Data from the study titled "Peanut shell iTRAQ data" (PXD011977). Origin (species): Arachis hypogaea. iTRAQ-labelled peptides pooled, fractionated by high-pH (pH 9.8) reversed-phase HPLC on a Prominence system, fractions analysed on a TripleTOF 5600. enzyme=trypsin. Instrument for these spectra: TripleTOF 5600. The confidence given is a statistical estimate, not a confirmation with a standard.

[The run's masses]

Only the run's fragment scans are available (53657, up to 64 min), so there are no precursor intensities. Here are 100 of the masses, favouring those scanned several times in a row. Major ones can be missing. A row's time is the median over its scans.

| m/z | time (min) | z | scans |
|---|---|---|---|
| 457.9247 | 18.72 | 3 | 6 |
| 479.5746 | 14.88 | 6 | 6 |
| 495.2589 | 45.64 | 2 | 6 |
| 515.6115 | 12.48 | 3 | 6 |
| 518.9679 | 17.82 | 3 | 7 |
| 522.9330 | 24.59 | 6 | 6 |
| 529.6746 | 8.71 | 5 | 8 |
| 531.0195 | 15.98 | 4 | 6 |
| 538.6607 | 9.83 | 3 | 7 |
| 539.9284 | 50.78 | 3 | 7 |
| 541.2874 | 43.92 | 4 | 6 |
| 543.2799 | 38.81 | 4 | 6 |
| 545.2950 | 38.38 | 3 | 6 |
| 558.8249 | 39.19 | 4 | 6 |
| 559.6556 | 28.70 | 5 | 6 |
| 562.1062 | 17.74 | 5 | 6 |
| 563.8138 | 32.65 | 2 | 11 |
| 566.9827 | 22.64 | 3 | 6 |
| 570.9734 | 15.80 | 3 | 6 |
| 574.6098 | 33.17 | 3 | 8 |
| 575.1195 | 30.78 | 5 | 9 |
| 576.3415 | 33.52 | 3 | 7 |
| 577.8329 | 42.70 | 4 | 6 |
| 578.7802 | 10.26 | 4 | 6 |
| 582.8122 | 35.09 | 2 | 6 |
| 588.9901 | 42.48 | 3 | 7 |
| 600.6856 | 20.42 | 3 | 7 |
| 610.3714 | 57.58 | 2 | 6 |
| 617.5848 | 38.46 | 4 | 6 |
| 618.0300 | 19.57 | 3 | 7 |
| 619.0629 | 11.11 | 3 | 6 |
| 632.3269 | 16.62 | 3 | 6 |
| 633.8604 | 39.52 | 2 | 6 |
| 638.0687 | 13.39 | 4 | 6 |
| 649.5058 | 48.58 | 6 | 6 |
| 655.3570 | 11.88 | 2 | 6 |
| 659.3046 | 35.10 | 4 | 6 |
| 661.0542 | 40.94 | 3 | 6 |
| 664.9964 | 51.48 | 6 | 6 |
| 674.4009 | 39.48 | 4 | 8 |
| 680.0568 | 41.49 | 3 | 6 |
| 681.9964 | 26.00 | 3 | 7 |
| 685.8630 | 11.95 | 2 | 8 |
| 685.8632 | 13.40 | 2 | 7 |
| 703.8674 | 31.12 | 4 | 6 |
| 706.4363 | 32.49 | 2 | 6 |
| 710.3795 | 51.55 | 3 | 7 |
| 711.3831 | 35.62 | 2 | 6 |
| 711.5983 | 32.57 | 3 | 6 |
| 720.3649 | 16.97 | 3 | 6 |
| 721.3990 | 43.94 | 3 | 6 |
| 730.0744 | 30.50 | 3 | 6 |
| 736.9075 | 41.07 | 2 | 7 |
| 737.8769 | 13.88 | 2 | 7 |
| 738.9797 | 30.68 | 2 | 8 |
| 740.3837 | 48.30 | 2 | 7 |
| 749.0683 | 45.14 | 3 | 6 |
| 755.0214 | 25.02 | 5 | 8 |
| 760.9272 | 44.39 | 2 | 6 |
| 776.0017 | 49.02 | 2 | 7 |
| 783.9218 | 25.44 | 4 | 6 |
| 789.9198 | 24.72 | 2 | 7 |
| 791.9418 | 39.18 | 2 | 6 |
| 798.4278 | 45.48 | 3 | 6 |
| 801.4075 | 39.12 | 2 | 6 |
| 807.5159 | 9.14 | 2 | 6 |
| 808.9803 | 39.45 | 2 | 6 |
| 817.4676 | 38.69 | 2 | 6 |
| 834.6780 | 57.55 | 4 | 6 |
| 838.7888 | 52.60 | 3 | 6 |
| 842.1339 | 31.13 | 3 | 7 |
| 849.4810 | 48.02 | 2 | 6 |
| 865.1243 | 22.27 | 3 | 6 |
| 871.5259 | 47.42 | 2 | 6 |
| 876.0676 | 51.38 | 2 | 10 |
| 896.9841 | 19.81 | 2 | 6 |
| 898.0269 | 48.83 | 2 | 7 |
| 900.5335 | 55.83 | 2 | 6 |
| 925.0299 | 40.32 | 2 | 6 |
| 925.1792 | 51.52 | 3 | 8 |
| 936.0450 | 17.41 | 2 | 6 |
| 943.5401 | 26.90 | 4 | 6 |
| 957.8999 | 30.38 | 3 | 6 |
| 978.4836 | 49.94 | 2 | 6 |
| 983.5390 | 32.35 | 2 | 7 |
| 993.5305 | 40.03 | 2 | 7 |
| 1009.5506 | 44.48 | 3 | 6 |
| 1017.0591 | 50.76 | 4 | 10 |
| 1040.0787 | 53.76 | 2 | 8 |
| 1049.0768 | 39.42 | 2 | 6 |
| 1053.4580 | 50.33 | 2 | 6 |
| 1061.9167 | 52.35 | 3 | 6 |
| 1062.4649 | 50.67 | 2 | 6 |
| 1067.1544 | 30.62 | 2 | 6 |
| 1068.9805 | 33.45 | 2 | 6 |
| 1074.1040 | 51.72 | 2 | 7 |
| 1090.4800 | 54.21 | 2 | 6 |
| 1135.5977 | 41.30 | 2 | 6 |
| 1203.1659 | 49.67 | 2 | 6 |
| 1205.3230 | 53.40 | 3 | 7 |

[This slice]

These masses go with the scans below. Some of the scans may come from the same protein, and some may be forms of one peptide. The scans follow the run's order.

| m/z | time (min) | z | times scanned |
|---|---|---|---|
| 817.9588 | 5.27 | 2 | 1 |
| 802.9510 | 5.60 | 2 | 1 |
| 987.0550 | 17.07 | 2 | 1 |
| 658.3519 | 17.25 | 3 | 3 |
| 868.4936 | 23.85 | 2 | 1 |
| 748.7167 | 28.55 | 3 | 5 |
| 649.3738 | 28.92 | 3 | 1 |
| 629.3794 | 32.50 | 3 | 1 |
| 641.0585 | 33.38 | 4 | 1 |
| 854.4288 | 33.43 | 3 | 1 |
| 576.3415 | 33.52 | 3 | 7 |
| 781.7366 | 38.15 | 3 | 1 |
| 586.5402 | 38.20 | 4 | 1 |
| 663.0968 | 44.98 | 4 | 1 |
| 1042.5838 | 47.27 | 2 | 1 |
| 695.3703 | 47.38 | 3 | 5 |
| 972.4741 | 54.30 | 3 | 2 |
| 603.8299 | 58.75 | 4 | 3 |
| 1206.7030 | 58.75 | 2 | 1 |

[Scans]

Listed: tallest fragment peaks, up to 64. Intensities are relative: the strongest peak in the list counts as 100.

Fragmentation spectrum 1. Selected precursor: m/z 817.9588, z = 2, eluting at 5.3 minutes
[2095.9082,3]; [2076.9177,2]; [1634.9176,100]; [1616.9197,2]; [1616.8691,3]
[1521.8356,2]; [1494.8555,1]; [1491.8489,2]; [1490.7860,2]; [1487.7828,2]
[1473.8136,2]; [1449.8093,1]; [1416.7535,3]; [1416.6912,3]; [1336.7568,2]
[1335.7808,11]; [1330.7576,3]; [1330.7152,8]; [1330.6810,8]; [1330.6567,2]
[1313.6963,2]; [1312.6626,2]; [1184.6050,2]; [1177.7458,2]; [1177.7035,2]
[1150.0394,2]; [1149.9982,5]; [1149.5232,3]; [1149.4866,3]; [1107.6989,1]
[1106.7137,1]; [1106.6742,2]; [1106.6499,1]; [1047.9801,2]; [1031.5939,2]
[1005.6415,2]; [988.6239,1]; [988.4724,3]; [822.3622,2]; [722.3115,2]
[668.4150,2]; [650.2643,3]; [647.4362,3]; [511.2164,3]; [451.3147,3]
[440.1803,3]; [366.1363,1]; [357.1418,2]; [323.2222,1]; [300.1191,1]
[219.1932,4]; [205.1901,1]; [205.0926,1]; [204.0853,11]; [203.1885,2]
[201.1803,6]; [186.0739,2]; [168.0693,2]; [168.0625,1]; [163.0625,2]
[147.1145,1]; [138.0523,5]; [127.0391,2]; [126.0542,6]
Peak assignments:
ion	m/z
y1	451.3147
y3	647.4362
y6	1005.6415
y7	1106.6742
y8	1177.7035
y10	1335.7808
y12	1521.8356
b3	300.1191
b4	357.1418
b10	988.4724
b12	1184.6050
y6-NH3	988.6239
b5-H2O	440.1803
b6-H2O	511.2164
Top hit: [+42.0106]-AADGTATTTRPVK[+304.2054]
How sure: 0.90
Alternatives: none

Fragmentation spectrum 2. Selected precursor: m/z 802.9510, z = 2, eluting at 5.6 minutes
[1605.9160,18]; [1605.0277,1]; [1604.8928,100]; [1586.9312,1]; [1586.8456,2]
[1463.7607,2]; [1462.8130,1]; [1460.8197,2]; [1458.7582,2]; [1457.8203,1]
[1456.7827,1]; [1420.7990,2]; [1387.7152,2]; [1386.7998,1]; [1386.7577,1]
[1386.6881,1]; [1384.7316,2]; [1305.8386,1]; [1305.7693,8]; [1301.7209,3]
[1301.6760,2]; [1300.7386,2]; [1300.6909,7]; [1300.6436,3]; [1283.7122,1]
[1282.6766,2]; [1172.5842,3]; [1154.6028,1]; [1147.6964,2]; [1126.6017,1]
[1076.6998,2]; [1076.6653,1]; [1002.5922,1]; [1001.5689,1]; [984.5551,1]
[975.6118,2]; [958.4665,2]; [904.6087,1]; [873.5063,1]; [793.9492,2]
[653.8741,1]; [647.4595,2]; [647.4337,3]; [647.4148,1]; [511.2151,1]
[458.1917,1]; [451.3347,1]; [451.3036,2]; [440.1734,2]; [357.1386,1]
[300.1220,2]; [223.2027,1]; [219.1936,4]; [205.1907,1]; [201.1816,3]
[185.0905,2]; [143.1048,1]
Peak assignments:
ion	m/z
y3	647.4337
y6	975.6118
y7	1076.6653
y8	1147.6964
y10	1305.7693
y11	1420.7990
b2	185.0905
b3	300.1220
b4	357.1386
b5	458.1917
b10	958.4665
b12	1154.6028
b5-H2O	440.1734
b6-H2O	511.2151
p-H2O^2	793.9492
Top hit: [+42.0106]-AADGTATATRPVK[+304.2054]
How sure: 0.99
Alternatives: none

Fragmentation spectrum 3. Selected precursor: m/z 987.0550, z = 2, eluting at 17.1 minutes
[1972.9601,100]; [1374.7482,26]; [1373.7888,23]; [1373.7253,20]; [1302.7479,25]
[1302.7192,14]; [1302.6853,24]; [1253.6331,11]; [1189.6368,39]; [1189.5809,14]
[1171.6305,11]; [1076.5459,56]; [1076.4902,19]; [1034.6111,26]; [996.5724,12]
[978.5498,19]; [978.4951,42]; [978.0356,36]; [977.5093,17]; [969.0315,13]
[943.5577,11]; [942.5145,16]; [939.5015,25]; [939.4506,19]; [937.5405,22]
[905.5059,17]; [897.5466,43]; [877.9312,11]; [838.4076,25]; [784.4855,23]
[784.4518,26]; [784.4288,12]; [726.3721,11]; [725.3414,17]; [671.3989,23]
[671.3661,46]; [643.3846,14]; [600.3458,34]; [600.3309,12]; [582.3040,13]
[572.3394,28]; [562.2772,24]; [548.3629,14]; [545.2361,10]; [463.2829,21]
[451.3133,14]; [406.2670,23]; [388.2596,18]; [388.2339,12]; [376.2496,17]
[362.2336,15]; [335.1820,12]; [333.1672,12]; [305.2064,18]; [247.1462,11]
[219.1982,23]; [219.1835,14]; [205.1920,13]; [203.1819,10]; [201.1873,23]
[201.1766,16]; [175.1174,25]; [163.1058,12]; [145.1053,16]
Peak assignments:
ion	m/z
y1	175.1174
y5	562.2772
y6	725.3414
y7	838.4076
y9	1076.5459
y10	1189.6368
y11	1302.6853
y12	1373.7253
b1	406.2670
b2	463.2829
b3	600.3458
b4	671.3661
b5	784.4518
b6	897.5466
b7	1034.6111
a3	572.3394
a4	643.3846
p-H2O^2	978.0356
Top hit: [+304.2054]-TGHALLHTLYGQAMR
How sure: 0.99
Alternatives: none

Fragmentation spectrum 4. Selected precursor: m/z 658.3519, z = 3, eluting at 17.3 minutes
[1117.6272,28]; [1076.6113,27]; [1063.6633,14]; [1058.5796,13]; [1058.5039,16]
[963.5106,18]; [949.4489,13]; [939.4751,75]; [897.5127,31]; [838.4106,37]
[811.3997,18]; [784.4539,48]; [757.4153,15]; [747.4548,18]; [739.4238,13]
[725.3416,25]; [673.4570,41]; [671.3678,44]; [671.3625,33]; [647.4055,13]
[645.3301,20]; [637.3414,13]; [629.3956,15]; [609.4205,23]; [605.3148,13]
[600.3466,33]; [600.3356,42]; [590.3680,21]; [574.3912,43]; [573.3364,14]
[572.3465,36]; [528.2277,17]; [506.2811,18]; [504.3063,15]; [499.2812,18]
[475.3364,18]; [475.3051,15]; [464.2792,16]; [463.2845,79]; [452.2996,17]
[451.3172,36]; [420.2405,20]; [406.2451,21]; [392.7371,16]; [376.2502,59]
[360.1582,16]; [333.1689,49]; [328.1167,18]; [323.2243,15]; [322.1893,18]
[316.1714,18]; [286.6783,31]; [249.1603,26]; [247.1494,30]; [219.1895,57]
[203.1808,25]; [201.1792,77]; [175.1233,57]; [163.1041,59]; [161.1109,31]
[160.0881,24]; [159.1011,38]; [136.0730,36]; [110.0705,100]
The same neutral mass as scan 3, in a different charge state and at about the same time. Recurring here: scan 3's b2, b3, b4, b5, y6 and y7.
Peak assignments:
ion	m/z
y6	725.3416
y7	838.4106
y8	939.4751
b2	463.2845
b3	600.3356
b4	671.3678
b5	784.4539
b5^2	392.7371
y9-H2O	1058.5039
b8-H2O	1117.6272
a3	572.3465
internal-HAL	322.1893
H immonium	110.0705
Y immonium	136.0730
Top hit: [+304.2054]-TGHALLHTLYGQAMR
How sure: 0.99
Alternatives: none

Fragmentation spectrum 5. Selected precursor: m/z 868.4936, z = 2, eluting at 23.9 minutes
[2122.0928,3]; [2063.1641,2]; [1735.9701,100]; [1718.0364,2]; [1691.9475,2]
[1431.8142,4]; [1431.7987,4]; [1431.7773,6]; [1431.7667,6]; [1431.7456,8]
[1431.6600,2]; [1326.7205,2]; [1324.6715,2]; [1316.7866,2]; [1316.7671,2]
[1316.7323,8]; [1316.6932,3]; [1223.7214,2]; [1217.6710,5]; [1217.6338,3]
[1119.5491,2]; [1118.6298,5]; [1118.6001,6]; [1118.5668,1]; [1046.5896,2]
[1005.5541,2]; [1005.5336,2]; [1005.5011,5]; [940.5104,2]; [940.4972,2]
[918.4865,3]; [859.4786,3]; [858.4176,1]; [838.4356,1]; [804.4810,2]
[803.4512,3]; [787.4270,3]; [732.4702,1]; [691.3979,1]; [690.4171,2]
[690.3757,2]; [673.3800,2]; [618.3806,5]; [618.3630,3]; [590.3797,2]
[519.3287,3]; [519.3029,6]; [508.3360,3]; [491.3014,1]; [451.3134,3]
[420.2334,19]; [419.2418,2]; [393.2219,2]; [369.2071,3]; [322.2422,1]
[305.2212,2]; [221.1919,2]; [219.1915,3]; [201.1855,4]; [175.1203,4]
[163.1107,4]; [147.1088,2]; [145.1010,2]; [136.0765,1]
Peak assignments:
ion	m/z
y1	175.1203
y8	918.4865
y9	1005.5011
y10	1118.6001
y11	1217.6710
y12	1316.7323
b1	420.2334
b2	519.3029
b3	618.3806
b7	1046.5896
y6-NH3	673.3800
y7-NH3	787.4270
a3	590.3797
p-H2O^2	859.4786
p	1735.9701
Top hit: [+304.2054]-DVVISNNPFISAR
How sure: 0.65
Alternatives: [+304.2054]-DVVISNNPSIFAR - 0.20

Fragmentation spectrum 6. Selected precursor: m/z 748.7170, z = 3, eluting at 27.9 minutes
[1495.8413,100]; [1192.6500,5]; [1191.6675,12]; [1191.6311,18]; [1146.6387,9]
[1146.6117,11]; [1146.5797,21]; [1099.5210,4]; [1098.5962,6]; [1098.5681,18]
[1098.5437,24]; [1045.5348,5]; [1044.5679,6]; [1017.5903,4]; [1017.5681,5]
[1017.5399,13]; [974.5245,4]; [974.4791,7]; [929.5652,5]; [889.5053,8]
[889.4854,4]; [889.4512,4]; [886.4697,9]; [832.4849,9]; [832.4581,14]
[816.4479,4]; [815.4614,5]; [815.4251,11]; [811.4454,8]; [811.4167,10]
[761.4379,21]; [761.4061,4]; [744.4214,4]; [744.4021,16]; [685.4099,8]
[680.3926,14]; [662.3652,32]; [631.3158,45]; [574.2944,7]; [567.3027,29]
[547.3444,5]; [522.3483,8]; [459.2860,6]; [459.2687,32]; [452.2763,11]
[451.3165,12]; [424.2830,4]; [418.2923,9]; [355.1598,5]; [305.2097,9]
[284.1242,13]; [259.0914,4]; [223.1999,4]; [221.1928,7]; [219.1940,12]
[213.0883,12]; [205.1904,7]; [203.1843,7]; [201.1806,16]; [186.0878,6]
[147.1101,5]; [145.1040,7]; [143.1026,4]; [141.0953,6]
Peak assignments:
ion	m/z
y5	459.2687
y6	574.2944
y7	631.3158
y8	744.4021
y9	815.4251
y10	886.4697
y12	1098.5437
b1	418.2923
b2	547.3444
b3	662.3652
b4	761.4379
b5	832.4849
b6	889.4854
b7	1017.5399
b8	1146.5797
internal-PDA	284.1242
internal-QEP	355.1598
whole tag	305.2097
Top hit: [+304.2054]-LEDVAGQEPDAALGN[+0.9840]GGLGR
How sure: 0.99
Alternatives: none

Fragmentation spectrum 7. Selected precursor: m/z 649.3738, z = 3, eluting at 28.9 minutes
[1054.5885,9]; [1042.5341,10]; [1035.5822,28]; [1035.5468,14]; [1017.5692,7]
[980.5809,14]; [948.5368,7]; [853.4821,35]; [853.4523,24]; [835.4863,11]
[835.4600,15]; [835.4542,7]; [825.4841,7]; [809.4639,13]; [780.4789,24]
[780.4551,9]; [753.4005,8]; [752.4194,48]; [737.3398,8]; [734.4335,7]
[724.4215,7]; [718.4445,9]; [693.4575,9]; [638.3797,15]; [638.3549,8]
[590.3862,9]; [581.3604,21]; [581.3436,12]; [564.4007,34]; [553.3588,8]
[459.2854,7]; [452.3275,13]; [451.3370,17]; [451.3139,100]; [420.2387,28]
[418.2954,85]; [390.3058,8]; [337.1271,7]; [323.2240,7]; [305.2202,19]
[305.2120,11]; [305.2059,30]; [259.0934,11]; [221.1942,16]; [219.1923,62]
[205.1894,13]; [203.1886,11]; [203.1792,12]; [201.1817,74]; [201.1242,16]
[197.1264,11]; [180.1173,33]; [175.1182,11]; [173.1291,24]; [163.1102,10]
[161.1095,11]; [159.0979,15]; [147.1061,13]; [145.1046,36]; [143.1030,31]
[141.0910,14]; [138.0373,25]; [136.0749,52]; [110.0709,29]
Peak assignments:
ion	m/z
y1	451.3139
y2	564.4007
y3	693.4575
y4	780.4789
y6	980.5809
b1	418.2954
b2	581.3604
b3	638.3797
b4	752.4194
b5	853.4821
b5-H2O	835.4600
b6-H2O	948.5368
b7-H2O	1035.5822
a1	390.3058
a2	553.3588
Y immonium	136.0749
whole tag	305.2120
Top hit: [+304.2054]-IYGNTLSISEIK[+304.2054]
How sure: 0.99
Alternatives: none

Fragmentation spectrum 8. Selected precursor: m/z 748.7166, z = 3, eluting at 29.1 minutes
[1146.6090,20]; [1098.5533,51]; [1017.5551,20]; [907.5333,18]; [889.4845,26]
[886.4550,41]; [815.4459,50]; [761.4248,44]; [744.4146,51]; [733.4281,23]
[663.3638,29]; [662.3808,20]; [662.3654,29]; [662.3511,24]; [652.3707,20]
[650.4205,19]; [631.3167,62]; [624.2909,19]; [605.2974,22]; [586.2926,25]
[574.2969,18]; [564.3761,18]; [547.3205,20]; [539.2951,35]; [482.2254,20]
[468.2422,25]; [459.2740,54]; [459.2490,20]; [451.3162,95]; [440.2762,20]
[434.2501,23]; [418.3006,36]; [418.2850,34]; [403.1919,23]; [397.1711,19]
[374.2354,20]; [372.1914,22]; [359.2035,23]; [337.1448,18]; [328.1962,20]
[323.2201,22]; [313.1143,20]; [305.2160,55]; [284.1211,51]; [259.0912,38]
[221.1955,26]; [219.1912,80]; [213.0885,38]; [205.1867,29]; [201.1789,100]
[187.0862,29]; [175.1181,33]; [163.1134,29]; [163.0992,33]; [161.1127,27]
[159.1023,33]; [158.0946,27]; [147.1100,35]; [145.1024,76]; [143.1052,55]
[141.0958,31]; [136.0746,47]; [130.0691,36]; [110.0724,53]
The same precursor as scan 6. Shared peaks include scan 6's b4, b6, b7, y5, y6, y7, y8 and y12.
Peak assignments:
ion	m/z
y1	175.1181
y5	459.2740
y6	574.2969
y7	631.3167
y8	744.4146
y9	815.4459
y12	1098.5533
b1	418.3006
b3	662.3654
b4	761.4248
b6	889.4845
b7	1017.5551
b8	1146.6090
y1-NH3	158.0946
y3-NH3	328.1962
y13-H2O^2	605.2974
whole tag	305.2160
Top hit: [+304.2054]-LEDVAGQEPDAALGN[+0.9840]GGLGR
How sure: 0.98
Alternatives: none

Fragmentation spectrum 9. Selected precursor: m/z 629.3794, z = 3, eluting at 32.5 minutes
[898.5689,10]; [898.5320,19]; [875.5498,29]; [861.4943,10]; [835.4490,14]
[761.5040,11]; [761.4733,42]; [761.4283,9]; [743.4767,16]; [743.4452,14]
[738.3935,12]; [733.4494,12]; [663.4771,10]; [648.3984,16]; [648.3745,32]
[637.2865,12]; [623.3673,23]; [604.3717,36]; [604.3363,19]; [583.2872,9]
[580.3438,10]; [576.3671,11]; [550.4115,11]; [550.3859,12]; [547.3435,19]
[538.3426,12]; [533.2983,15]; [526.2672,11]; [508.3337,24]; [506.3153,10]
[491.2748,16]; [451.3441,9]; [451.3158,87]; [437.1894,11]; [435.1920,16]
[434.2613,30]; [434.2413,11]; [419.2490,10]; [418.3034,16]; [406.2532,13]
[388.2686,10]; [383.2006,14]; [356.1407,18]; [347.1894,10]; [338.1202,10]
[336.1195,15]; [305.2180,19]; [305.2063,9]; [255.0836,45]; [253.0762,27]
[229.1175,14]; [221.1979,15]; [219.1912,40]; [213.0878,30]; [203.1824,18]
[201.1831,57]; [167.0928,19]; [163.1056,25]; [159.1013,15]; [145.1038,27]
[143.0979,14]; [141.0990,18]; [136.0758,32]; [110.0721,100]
Peak assignments:
ion	m/z
y1	451.3158
y2	550.3859
y3	663.4771
y5	875.5498
b1	434.2613
b2	547.3435
b3	648.3984
b4	761.4733
b5	898.5320
b6^2	506.3153
b4-H2O	743.4767
a1	406.2532
H immonium	110.0721
Top hit: [+304.2054]-ELTIHIPDLVK[+304.2054]
How sure: 0.99
Alternatives: none

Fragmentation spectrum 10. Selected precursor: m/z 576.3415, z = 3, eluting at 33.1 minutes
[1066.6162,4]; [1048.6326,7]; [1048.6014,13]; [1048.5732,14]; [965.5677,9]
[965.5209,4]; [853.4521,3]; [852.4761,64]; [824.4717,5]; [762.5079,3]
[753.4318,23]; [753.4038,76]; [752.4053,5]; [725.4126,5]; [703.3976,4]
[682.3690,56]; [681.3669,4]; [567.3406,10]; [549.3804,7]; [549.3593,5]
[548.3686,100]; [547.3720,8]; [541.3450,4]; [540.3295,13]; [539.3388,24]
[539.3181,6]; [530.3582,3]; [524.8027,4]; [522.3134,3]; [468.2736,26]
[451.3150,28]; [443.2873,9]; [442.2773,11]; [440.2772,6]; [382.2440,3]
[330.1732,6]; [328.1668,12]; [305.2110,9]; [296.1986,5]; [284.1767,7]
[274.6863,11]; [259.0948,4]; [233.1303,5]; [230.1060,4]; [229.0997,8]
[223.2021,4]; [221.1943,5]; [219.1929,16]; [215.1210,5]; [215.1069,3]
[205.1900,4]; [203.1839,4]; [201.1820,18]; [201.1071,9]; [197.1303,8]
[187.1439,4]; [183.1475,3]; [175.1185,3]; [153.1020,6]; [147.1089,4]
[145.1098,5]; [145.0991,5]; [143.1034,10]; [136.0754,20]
Peak assignments: nothing assigned
Top hit: no peptide assigned

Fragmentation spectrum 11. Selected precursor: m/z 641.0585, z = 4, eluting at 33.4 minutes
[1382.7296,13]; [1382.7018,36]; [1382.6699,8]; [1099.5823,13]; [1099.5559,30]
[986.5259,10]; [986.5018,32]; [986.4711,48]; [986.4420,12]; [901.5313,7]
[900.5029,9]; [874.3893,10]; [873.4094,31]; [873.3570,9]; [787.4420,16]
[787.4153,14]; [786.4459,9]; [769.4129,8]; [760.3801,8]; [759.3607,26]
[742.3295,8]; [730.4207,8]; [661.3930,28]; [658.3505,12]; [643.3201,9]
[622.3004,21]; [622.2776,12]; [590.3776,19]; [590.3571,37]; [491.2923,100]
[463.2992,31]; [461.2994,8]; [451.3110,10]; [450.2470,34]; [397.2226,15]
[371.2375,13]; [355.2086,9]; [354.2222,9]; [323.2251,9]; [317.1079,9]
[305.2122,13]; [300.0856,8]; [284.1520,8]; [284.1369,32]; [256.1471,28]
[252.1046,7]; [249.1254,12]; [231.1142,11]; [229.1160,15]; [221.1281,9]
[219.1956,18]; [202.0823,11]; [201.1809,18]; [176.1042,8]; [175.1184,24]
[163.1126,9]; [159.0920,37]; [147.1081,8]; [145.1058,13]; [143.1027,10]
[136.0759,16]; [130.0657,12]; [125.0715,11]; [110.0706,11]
Peak assignments:
ion	m/z
y1	175.1184
y3	450.2470
y5	622.3004
y6	759.3607
y7	873.4094
y8	986.4711
y9	1099.5559
y10^2	643.3201
y11	1382.7018
y17^2	986.4420
b1	491.2923
b2	590.3571
b3	661.3930
y6-NH3	742.3295
b4-H2O	730.4207
a1	463.2992
internal-SN	202.0823
internal-PW	284.1369
internal-SND	317.1079
internal-PWI	397.2226
H immonium	110.0706
W immonium	159.0920
whole tag	305.2122
Top hit: [+304.2054]-WVASNDSDPWILNHGDFQR
How sure: 0.99
Alternatives: none

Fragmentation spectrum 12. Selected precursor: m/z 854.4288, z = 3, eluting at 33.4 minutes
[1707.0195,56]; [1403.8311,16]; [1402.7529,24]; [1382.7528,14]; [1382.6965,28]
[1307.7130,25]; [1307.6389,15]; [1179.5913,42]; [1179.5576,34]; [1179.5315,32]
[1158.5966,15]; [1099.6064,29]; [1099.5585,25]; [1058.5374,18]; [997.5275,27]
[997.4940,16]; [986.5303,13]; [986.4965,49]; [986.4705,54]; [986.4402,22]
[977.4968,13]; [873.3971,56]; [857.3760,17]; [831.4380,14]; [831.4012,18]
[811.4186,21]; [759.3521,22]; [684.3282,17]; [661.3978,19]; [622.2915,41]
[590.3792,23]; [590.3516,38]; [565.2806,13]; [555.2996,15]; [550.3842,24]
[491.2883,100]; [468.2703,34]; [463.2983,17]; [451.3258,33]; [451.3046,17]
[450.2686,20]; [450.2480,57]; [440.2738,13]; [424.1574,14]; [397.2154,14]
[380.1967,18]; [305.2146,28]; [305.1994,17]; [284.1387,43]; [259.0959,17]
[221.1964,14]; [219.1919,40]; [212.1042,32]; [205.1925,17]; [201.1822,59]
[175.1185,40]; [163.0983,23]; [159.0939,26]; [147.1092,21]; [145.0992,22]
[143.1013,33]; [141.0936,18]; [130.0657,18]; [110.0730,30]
Same neutral mass as scan 11, in a different charge state and at about the same time. Recurring here: that scan's y3, y5, y6, y7, y8, y9, y11 and y17^2.
Peak assignments:
ion	m/z
y1	175.1185
y3	450.2480
y4	565.2806
y5	622.2915
y6	759.3521
y7	873.3971
y8	986.4705
y9	1099.5585
y11	1382.6965
y17^2	986.4402
b1	491.2883
b2	590.3516
b3	661.3978
b6	977.4968
b8	1179.5576
a1	463.2983
internal-NHGD	424.1574
H immonium	110.0730
W immonium	159.0939
whole tag	305.2146
Top hit: [+304.2054]-WVASNDSDPWILNHGDFQR
How sure: 0.99
Alternatives: none

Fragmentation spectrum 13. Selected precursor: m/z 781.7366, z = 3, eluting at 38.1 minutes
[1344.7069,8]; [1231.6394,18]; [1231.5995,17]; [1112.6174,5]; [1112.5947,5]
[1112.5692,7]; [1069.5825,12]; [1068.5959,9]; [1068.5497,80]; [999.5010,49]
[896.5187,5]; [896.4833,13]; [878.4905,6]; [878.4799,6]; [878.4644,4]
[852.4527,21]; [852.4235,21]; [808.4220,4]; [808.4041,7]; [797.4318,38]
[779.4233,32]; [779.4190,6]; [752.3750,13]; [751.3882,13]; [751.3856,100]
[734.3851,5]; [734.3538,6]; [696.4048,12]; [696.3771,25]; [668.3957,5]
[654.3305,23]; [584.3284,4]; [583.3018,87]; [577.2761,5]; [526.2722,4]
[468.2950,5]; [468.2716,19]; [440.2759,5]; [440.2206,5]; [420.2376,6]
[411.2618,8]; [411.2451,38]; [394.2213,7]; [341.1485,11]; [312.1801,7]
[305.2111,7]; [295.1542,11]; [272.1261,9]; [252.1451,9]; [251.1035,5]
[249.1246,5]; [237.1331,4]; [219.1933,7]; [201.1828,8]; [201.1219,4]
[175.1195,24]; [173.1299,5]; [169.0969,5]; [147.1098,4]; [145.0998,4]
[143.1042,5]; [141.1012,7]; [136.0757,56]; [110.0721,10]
Peak assignments:
ion	m/z
y1	175.1195
y2	312.1801
y3	411.2451
y4	526.2722
y6	654.3305
y7	751.3856
y8	852.4235
y9	999.5010
y10	1112.5947
b1	468.2716
b2	583.3018
b3	696.3771
b4	797.4318
b5	896.5187
b7	1068.5497
b8	1231.5995
b9	1344.7069
y2-NH3	295.1542
y3-NH3	394.2213
y7-NH3	734.3538
b4-H2O	779.4233
b5-H2O	878.4905
a1	440.2759
a3	668.3957
internal-PA-CO	141.1012
internal-PA	169.0969
internal-TV-CO	173.1299
internal-TV	201.1219
internal-VH	237.1331
internal-FT	249.1246
internal-VGD	272.1261
internal-PAGDVH	577.2761
H immonium	110.0721
Y immonium	136.0757
whole tag	305.2111
Top hit: [+304.2054]-YDLTVGDYLFTPAGDVHR
How sure: 0.95
Alternatives: none

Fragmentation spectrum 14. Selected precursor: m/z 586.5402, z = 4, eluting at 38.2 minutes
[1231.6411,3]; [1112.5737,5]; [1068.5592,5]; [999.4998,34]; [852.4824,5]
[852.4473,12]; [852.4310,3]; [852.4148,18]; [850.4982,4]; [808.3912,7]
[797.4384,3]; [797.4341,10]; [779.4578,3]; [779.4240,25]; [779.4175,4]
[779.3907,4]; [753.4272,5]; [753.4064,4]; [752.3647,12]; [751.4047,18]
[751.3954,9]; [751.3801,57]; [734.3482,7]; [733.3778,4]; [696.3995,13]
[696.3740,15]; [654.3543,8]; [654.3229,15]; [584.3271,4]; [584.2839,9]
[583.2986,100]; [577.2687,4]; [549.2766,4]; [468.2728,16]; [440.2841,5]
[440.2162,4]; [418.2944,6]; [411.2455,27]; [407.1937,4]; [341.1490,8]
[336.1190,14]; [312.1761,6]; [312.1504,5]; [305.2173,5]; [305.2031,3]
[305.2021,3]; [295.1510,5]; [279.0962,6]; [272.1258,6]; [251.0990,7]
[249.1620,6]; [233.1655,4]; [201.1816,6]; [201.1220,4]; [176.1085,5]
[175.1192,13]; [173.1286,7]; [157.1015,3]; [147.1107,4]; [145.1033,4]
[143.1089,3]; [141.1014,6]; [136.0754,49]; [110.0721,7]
Same neutral mass as scan 13, at another charge and at about the same time. Recurring here: that scan's y1, y2, y3, y6, y7, y8, y9 and y10.
Peak assignments:
ion	m/z
y1	175.1192
y2	312.1761
y3	411.2455
y6	654.3229
y7	751.3801
y8	852.4310
y9	999.4998
y10	1112.5737
b1	468.2728
b2	583.2986
b3	696.3995
b4	797.4341
b7	1068.5592
y2-NH3	295.1510
y7-H2O	733.3778
y7-NH3	734.3482
b4-H2O	779.4240
a1	440.2841
internal-TV-CO	173.1286
internal-TV	201.1220
internal-VGD	272.1258
internal-DY	279.0962
internal-GDY	336.1190
internal-PAGDV	440.2162
internal-PAGDVH	577.2687
H immonium	110.0721
Y immonium	136.0754
Top hit: [+304.2054]-YDLTVGDYLFTPAGDVHR
How sure: 0.99
Alternatives: none

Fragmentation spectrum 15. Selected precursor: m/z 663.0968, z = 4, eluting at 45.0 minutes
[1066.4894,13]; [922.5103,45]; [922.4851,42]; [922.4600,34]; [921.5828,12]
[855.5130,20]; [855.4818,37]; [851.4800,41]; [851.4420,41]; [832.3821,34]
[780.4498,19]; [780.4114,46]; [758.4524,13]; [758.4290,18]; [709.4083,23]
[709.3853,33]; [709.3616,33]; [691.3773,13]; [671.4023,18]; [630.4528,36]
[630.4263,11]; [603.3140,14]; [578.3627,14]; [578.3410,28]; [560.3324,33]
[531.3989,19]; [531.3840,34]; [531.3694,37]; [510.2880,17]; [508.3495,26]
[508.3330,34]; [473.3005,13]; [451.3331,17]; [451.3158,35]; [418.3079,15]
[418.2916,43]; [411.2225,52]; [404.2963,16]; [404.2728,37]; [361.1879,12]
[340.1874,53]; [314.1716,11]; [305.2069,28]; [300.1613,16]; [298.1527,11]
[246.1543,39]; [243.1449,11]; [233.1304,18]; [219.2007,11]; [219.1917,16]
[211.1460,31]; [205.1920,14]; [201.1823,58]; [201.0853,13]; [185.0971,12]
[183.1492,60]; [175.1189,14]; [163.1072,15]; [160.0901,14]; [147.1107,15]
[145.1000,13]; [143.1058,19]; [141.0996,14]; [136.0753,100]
Peak assignments:
ion	m/z
y1	451.3158
y2	508.3330
y3	671.4023
y4	758.4290
y5	855.4818
b1	404.2728
b3	578.3410
b4	709.3853
b5	780.4114
b6	851.4420
b7	922.4851
y2-NH3^2	246.1543
b2-H2O	473.3005
b3-H2O	560.3324
b4-H2O	691.3773
internal-IEA	314.1716
internal-APIE	411.2225
internal-PIEAV	510.2880
Y immonium	136.0753
Top hit: [+304.2054]-VSSMAAAPIEAVFTDPSYGK[+304.2054]
How sure: 0.90
Alternatives: none

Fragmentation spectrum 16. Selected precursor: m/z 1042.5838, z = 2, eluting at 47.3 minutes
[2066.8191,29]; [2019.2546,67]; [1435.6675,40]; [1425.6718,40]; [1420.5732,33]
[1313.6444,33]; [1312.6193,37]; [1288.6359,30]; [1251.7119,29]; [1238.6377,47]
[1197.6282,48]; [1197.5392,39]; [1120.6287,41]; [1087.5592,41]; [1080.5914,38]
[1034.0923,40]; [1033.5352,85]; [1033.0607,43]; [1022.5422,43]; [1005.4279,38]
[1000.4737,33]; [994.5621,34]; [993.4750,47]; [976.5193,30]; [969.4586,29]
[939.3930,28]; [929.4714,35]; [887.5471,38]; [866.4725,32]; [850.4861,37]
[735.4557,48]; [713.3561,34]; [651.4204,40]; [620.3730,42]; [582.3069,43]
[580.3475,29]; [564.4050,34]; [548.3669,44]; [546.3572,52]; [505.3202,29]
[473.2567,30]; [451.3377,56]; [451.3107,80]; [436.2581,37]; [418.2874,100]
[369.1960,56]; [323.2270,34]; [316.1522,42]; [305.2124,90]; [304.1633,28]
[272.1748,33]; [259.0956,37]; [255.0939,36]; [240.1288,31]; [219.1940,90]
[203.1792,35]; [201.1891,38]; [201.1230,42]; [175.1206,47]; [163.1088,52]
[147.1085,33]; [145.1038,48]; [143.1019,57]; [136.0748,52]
Peak assignments:
ion	m/z
y1	175.1206
y2	272.1748
y8	929.4714
y11	1312.6193
y12	1425.6718
y12^2	713.3561
b2	546.3572
b5	887.5471
p-H2O^2	1033.5352
whole tag	305.2124
Top hit: [+304.2054]-LQILDHMEQEISAPR
How sure: 0.90
Alternatives: none

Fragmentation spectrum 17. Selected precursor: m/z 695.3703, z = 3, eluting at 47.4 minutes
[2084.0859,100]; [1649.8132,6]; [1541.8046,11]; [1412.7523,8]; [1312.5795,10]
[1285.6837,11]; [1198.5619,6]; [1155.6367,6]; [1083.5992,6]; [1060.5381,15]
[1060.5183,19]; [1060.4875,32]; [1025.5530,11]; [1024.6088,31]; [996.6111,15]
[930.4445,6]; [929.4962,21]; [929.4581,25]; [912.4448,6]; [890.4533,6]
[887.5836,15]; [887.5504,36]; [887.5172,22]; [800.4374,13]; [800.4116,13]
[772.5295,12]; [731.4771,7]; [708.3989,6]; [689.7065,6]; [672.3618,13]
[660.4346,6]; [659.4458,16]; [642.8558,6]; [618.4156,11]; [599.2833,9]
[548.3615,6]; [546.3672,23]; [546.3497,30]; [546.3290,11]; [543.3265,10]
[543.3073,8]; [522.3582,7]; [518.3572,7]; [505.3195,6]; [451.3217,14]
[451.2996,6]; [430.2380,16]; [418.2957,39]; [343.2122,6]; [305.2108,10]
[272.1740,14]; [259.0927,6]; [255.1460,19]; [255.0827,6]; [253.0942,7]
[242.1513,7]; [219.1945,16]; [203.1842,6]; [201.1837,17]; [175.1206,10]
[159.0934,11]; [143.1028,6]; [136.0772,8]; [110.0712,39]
The same neutral mass as scan 16, at another charge and at about the same time. Recurring here: scan 16's b2, b5, y1, y2 and y8.
Peak assignments:
ion	m/z
y1	175.1206
y2	272.1740
y3	343.2122
y4	430.2380
y5	543.3265
y6	672.3618
y7	800.4374
y8	929.4581
y9	1060.5183
y10^2	599.2833
y11	1312.5795
b1	418.2957
b2	546.3497
b3	659.4458
b4	772.5295
b5	887.5504
b6	1024.6088
b7	1155.6367
b8^2	642.8558
b9	1412.7523
b10	1541.8046
y2-NH3	255.1460
y8-NH3	912.4448
y14-NH3	1649.8132
a2	518.3572
a6	996.6111
p-NH3^3	689.7065
internal-QI	242.1513
internal-DH	253.0942
H immonium	110.0712
whole tag	305.2108
Top hit: [+304.2054]-LQILDHMEQEISAPR
How sure: 0.99
Alternatives: none

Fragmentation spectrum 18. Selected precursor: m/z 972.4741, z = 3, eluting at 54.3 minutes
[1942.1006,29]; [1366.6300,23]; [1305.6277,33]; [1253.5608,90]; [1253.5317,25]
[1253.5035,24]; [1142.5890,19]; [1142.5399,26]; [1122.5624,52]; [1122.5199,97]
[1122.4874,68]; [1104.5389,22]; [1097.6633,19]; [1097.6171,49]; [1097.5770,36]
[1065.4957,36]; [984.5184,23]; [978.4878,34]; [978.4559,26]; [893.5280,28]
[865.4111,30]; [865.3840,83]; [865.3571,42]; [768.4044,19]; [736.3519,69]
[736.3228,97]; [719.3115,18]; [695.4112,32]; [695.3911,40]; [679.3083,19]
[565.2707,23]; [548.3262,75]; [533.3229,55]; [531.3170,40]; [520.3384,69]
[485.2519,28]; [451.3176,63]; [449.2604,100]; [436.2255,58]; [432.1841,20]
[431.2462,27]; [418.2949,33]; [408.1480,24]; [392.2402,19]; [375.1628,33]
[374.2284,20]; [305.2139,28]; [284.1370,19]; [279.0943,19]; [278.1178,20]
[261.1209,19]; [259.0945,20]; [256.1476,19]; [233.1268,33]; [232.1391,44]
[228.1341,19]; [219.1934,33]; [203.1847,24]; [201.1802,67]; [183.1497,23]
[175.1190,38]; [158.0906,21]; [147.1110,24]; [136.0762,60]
Peak assignments:
ion	m/z
y1	175.1190
y2	232.1391
y4	436.2255
y5	565.2707
y6	679.3083
y7	736.3228
y8	865.3840
y9	978.4559
y10	1065.4957
y11	1122.5199
y12	1253.5608
y13	1366.6300
b1	392.2402
b2	449.2604
b3	548.3262
b4	695.4112
b8	1142.5890
b9	1305.6277
y1-NH3	158.0906
y7-NH3	719.3115
y23-H2O^2	1253.5317
b2-H2O	431.2462
a3	520.3384
internal-YD	279.0943
Y immonium	136.0762
Top hit: [+304.2054]-SGVFGP[+15.9949]YNYDELMGSLEGNEGFGR
How sure: 0.90
Alternatives: [+304.2054]-SGVFGPYNYDELM[+15.9949]GSLEGNEGFGR - 0.05

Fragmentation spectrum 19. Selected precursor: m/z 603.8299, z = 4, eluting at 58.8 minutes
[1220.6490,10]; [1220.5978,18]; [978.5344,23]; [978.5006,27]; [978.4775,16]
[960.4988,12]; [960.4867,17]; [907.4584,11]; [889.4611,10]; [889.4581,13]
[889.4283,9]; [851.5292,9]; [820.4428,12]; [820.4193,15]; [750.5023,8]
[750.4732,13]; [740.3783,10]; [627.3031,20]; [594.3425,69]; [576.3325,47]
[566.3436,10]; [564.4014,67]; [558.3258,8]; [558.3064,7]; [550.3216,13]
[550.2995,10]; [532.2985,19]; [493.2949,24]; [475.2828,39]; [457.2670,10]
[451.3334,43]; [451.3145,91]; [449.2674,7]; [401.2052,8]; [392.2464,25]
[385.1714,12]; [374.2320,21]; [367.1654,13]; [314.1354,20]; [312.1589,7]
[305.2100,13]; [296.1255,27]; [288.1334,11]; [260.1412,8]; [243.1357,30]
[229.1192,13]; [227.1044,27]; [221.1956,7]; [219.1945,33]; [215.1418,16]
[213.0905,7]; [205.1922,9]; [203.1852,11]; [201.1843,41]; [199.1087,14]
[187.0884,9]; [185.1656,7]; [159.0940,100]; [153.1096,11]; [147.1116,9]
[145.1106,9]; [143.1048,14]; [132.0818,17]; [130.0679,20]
Peak assignments:
ion	m/z
y1	451.3145
y2	564.4014
y3	750.4732
y4	851.5292
b1	392.2464
b2	493.2949
b3	594.3425
b5	820.4428
b6	907.4584
b7	978.5006
b9	1220.6490
b2-H2O	475.2828
b3-H2O	576.3325
b6-H2O	889.4581
b7-H2O	960.4988
a3	566.3436
internal-TP	199.1087
internal-PE	227.1044
internal-VE	229.1192
internal-IE	243.1357
internal-TW-CO	260.1412
internal-TW	288.1334
internal-PES-H2O	296.1255
internal-PES	314.1354
internal-PESA	385.1714
internal-ESAI	401.2052
internal-PESAIE	627.3031
W immonium	159.0940
whole tag	305.2100
Top hit: [+304.2054]-STTPESAIEIVETWLK[+304.2054]
How sure: 0.99
Alternatives: none

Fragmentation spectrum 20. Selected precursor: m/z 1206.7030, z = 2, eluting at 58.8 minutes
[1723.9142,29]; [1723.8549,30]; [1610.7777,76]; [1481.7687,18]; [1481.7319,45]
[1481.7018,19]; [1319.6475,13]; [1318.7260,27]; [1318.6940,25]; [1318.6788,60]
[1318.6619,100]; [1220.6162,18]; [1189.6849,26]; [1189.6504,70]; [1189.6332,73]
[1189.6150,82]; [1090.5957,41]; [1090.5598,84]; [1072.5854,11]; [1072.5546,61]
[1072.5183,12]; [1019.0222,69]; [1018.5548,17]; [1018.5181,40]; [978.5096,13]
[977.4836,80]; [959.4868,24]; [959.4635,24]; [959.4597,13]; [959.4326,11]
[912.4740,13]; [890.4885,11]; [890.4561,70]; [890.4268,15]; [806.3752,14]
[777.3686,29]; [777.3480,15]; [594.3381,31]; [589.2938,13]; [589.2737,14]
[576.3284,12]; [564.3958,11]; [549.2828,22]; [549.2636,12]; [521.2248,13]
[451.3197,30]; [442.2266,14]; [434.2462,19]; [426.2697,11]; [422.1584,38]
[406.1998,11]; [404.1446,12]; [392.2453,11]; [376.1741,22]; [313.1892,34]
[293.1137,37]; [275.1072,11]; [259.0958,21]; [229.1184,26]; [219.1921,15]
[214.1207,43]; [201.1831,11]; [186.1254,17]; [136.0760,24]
Same neutral mass as scan 19, at another charge and at about the same time. Recurring here: that scan's b1, b3, b7, y1 and y2.
Peak assignments:
ion	m/z
y1	451.3197
y2	564.3958
b1	392.2453
b3	594.3381
b7	978.5096
b9	1220.6162
b3-H2O	576.3284
Top hit: [+304.2054]-STTPESAIEIVETWLK[+304.2054]
How sure: 0.90
Alternatives: none

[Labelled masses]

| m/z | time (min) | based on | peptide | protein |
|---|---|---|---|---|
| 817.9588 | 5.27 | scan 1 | [+42.0106]-AADGTATTTRPVK[+304.2054] | Cupin type-2 domain-containing protein (A0A445CNY5) |
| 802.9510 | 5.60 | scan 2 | [+42.0106]-AADGTATATRPVK[+304.2054] | a variant or close relative of Cupin type-2 domain-containing protein (A0A445CNY5) |
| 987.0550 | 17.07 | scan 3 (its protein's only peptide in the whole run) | [+304.2054]-TGHALLHTLYGQAMR | Succinate dehydrogenase [ubiquinone] flavoprotein subunit, mitochondrial (A0A444WS55) (rests on one peptide) |
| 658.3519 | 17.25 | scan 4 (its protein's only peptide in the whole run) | [+304.2054]-TGHALLHTLYGQAMR | Succinate dehydrogenase [ubiquinone] flavoprotein subunit, mitochondrial (A0A444WS55) (rests on one peptide) |
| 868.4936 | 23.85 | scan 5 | [+304.2054]-DVVISNNPFISAR (uncertain) | - |
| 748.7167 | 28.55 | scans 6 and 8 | [+304.2054]-LEDVAGQEPDAALGN[+0.9840]GGLGR | Alpha-1,4 glucan phosphorylase (A0A445B2U3) |
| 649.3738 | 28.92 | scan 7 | [+304.2054]-IYGNTLSISEIK[+304.2054] | phosphoglucomutase (alpha-D-glucose-1,6-bisphosphate-dependent) (A0A6B9VF09) |
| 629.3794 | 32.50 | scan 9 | [+304.2054]-ELTIHIPDLVK[+304.2054] | Alpha/beta hydrolase fold-3 domain-containing protein (A0A445D7C7) |
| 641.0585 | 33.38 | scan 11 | [+304.2054]-WVASNDSDPWILNHGDFQR | Alpha/beta hydrolase fold-3 domain-containing protein (A0A445D7C7) |
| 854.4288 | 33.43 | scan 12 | [+304.2054]-WVASNDSDPWILNHGDFQR | Alpha/beta hydrolase fold-3 domain-containing protein (A0A445D7C7) |
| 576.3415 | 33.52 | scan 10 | not assigned | - |
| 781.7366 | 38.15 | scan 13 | [+304.2054]-YDLTVGDYLFTPAGDVHR | Cupin type-2 domain-containing protein (A0A445CNY5) |
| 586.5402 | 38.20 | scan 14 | [+304.2054]-YDLTVGDYLFTPAGDVHR | Cupin type-2 domain-containing protein (A0A445CNY5) |
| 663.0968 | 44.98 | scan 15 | [+304.2054]-VSSMAAAPIEAVFTDPSYGK[+304.2054] | Polyribonucleotide nucleotidyltransferase 2, mitochondrial (A0A445D3J6) |
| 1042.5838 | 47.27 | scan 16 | [+304.2054]-LQILDHMEQEISAPR | Polyribonucleotide nucleotidyltransferase 2, mitochondrial (A0A445D3J6) |
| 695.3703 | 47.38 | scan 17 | [+304.2054]-LQILDHMEQEISAPR | Polyribonucleotide nucleotidyltransferase 2, mitochondrial (A0A445D3J6) |
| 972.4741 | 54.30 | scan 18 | [+304.2054]-SGVFGP[+15.9949]YNYDELMGSLEGNEGFGR (site uncertain) | Alpha-1,4 glucan phosphorylase (A0A445B2U3) |
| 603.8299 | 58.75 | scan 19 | [+304.2054]-STTPESAIEIVETWLK[+304.2054] | Cupin type-2 domain-containing protein (A0A445CNY5) |
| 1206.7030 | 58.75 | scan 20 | [+304.2054]-STTPESAIEIVETWLK[+304.2054] | Cupin type-2 domain-containing protein (A0A445CNY5) |

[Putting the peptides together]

- Scans 1, 2, 13, 14, 19 and 20: 4 peptides of Cupin type-2 domain-containing protein (Ahy_A06g027487, A0A445CNY5) or of its close relatives.
- Scans 6, 8 and 18: 2 peptides of Alpha-1,4 glucan phosphorylase (Ahy_A10g047551, A0A445B2U3). These scans cover residues 198-217 and 892-915 of its 981 residues.
- Scans 9, 11 and 12: 2 peptides of Alpha/beta hydrolase fold-3 domain-containing protein (Ahy_A05g025005, A0A445D7C7). These scans cover residues 13-23 and 143-161 of its 324 residues.
- Scans 15, 16 and 17: 2 peptides of Polyribonucleotide nucleotidyltransferase 2, mitochondrial (Ahy_A05g023460, A0A445D3J6). These scans cover residues 294-313 and 588-602 of its 1005 residues.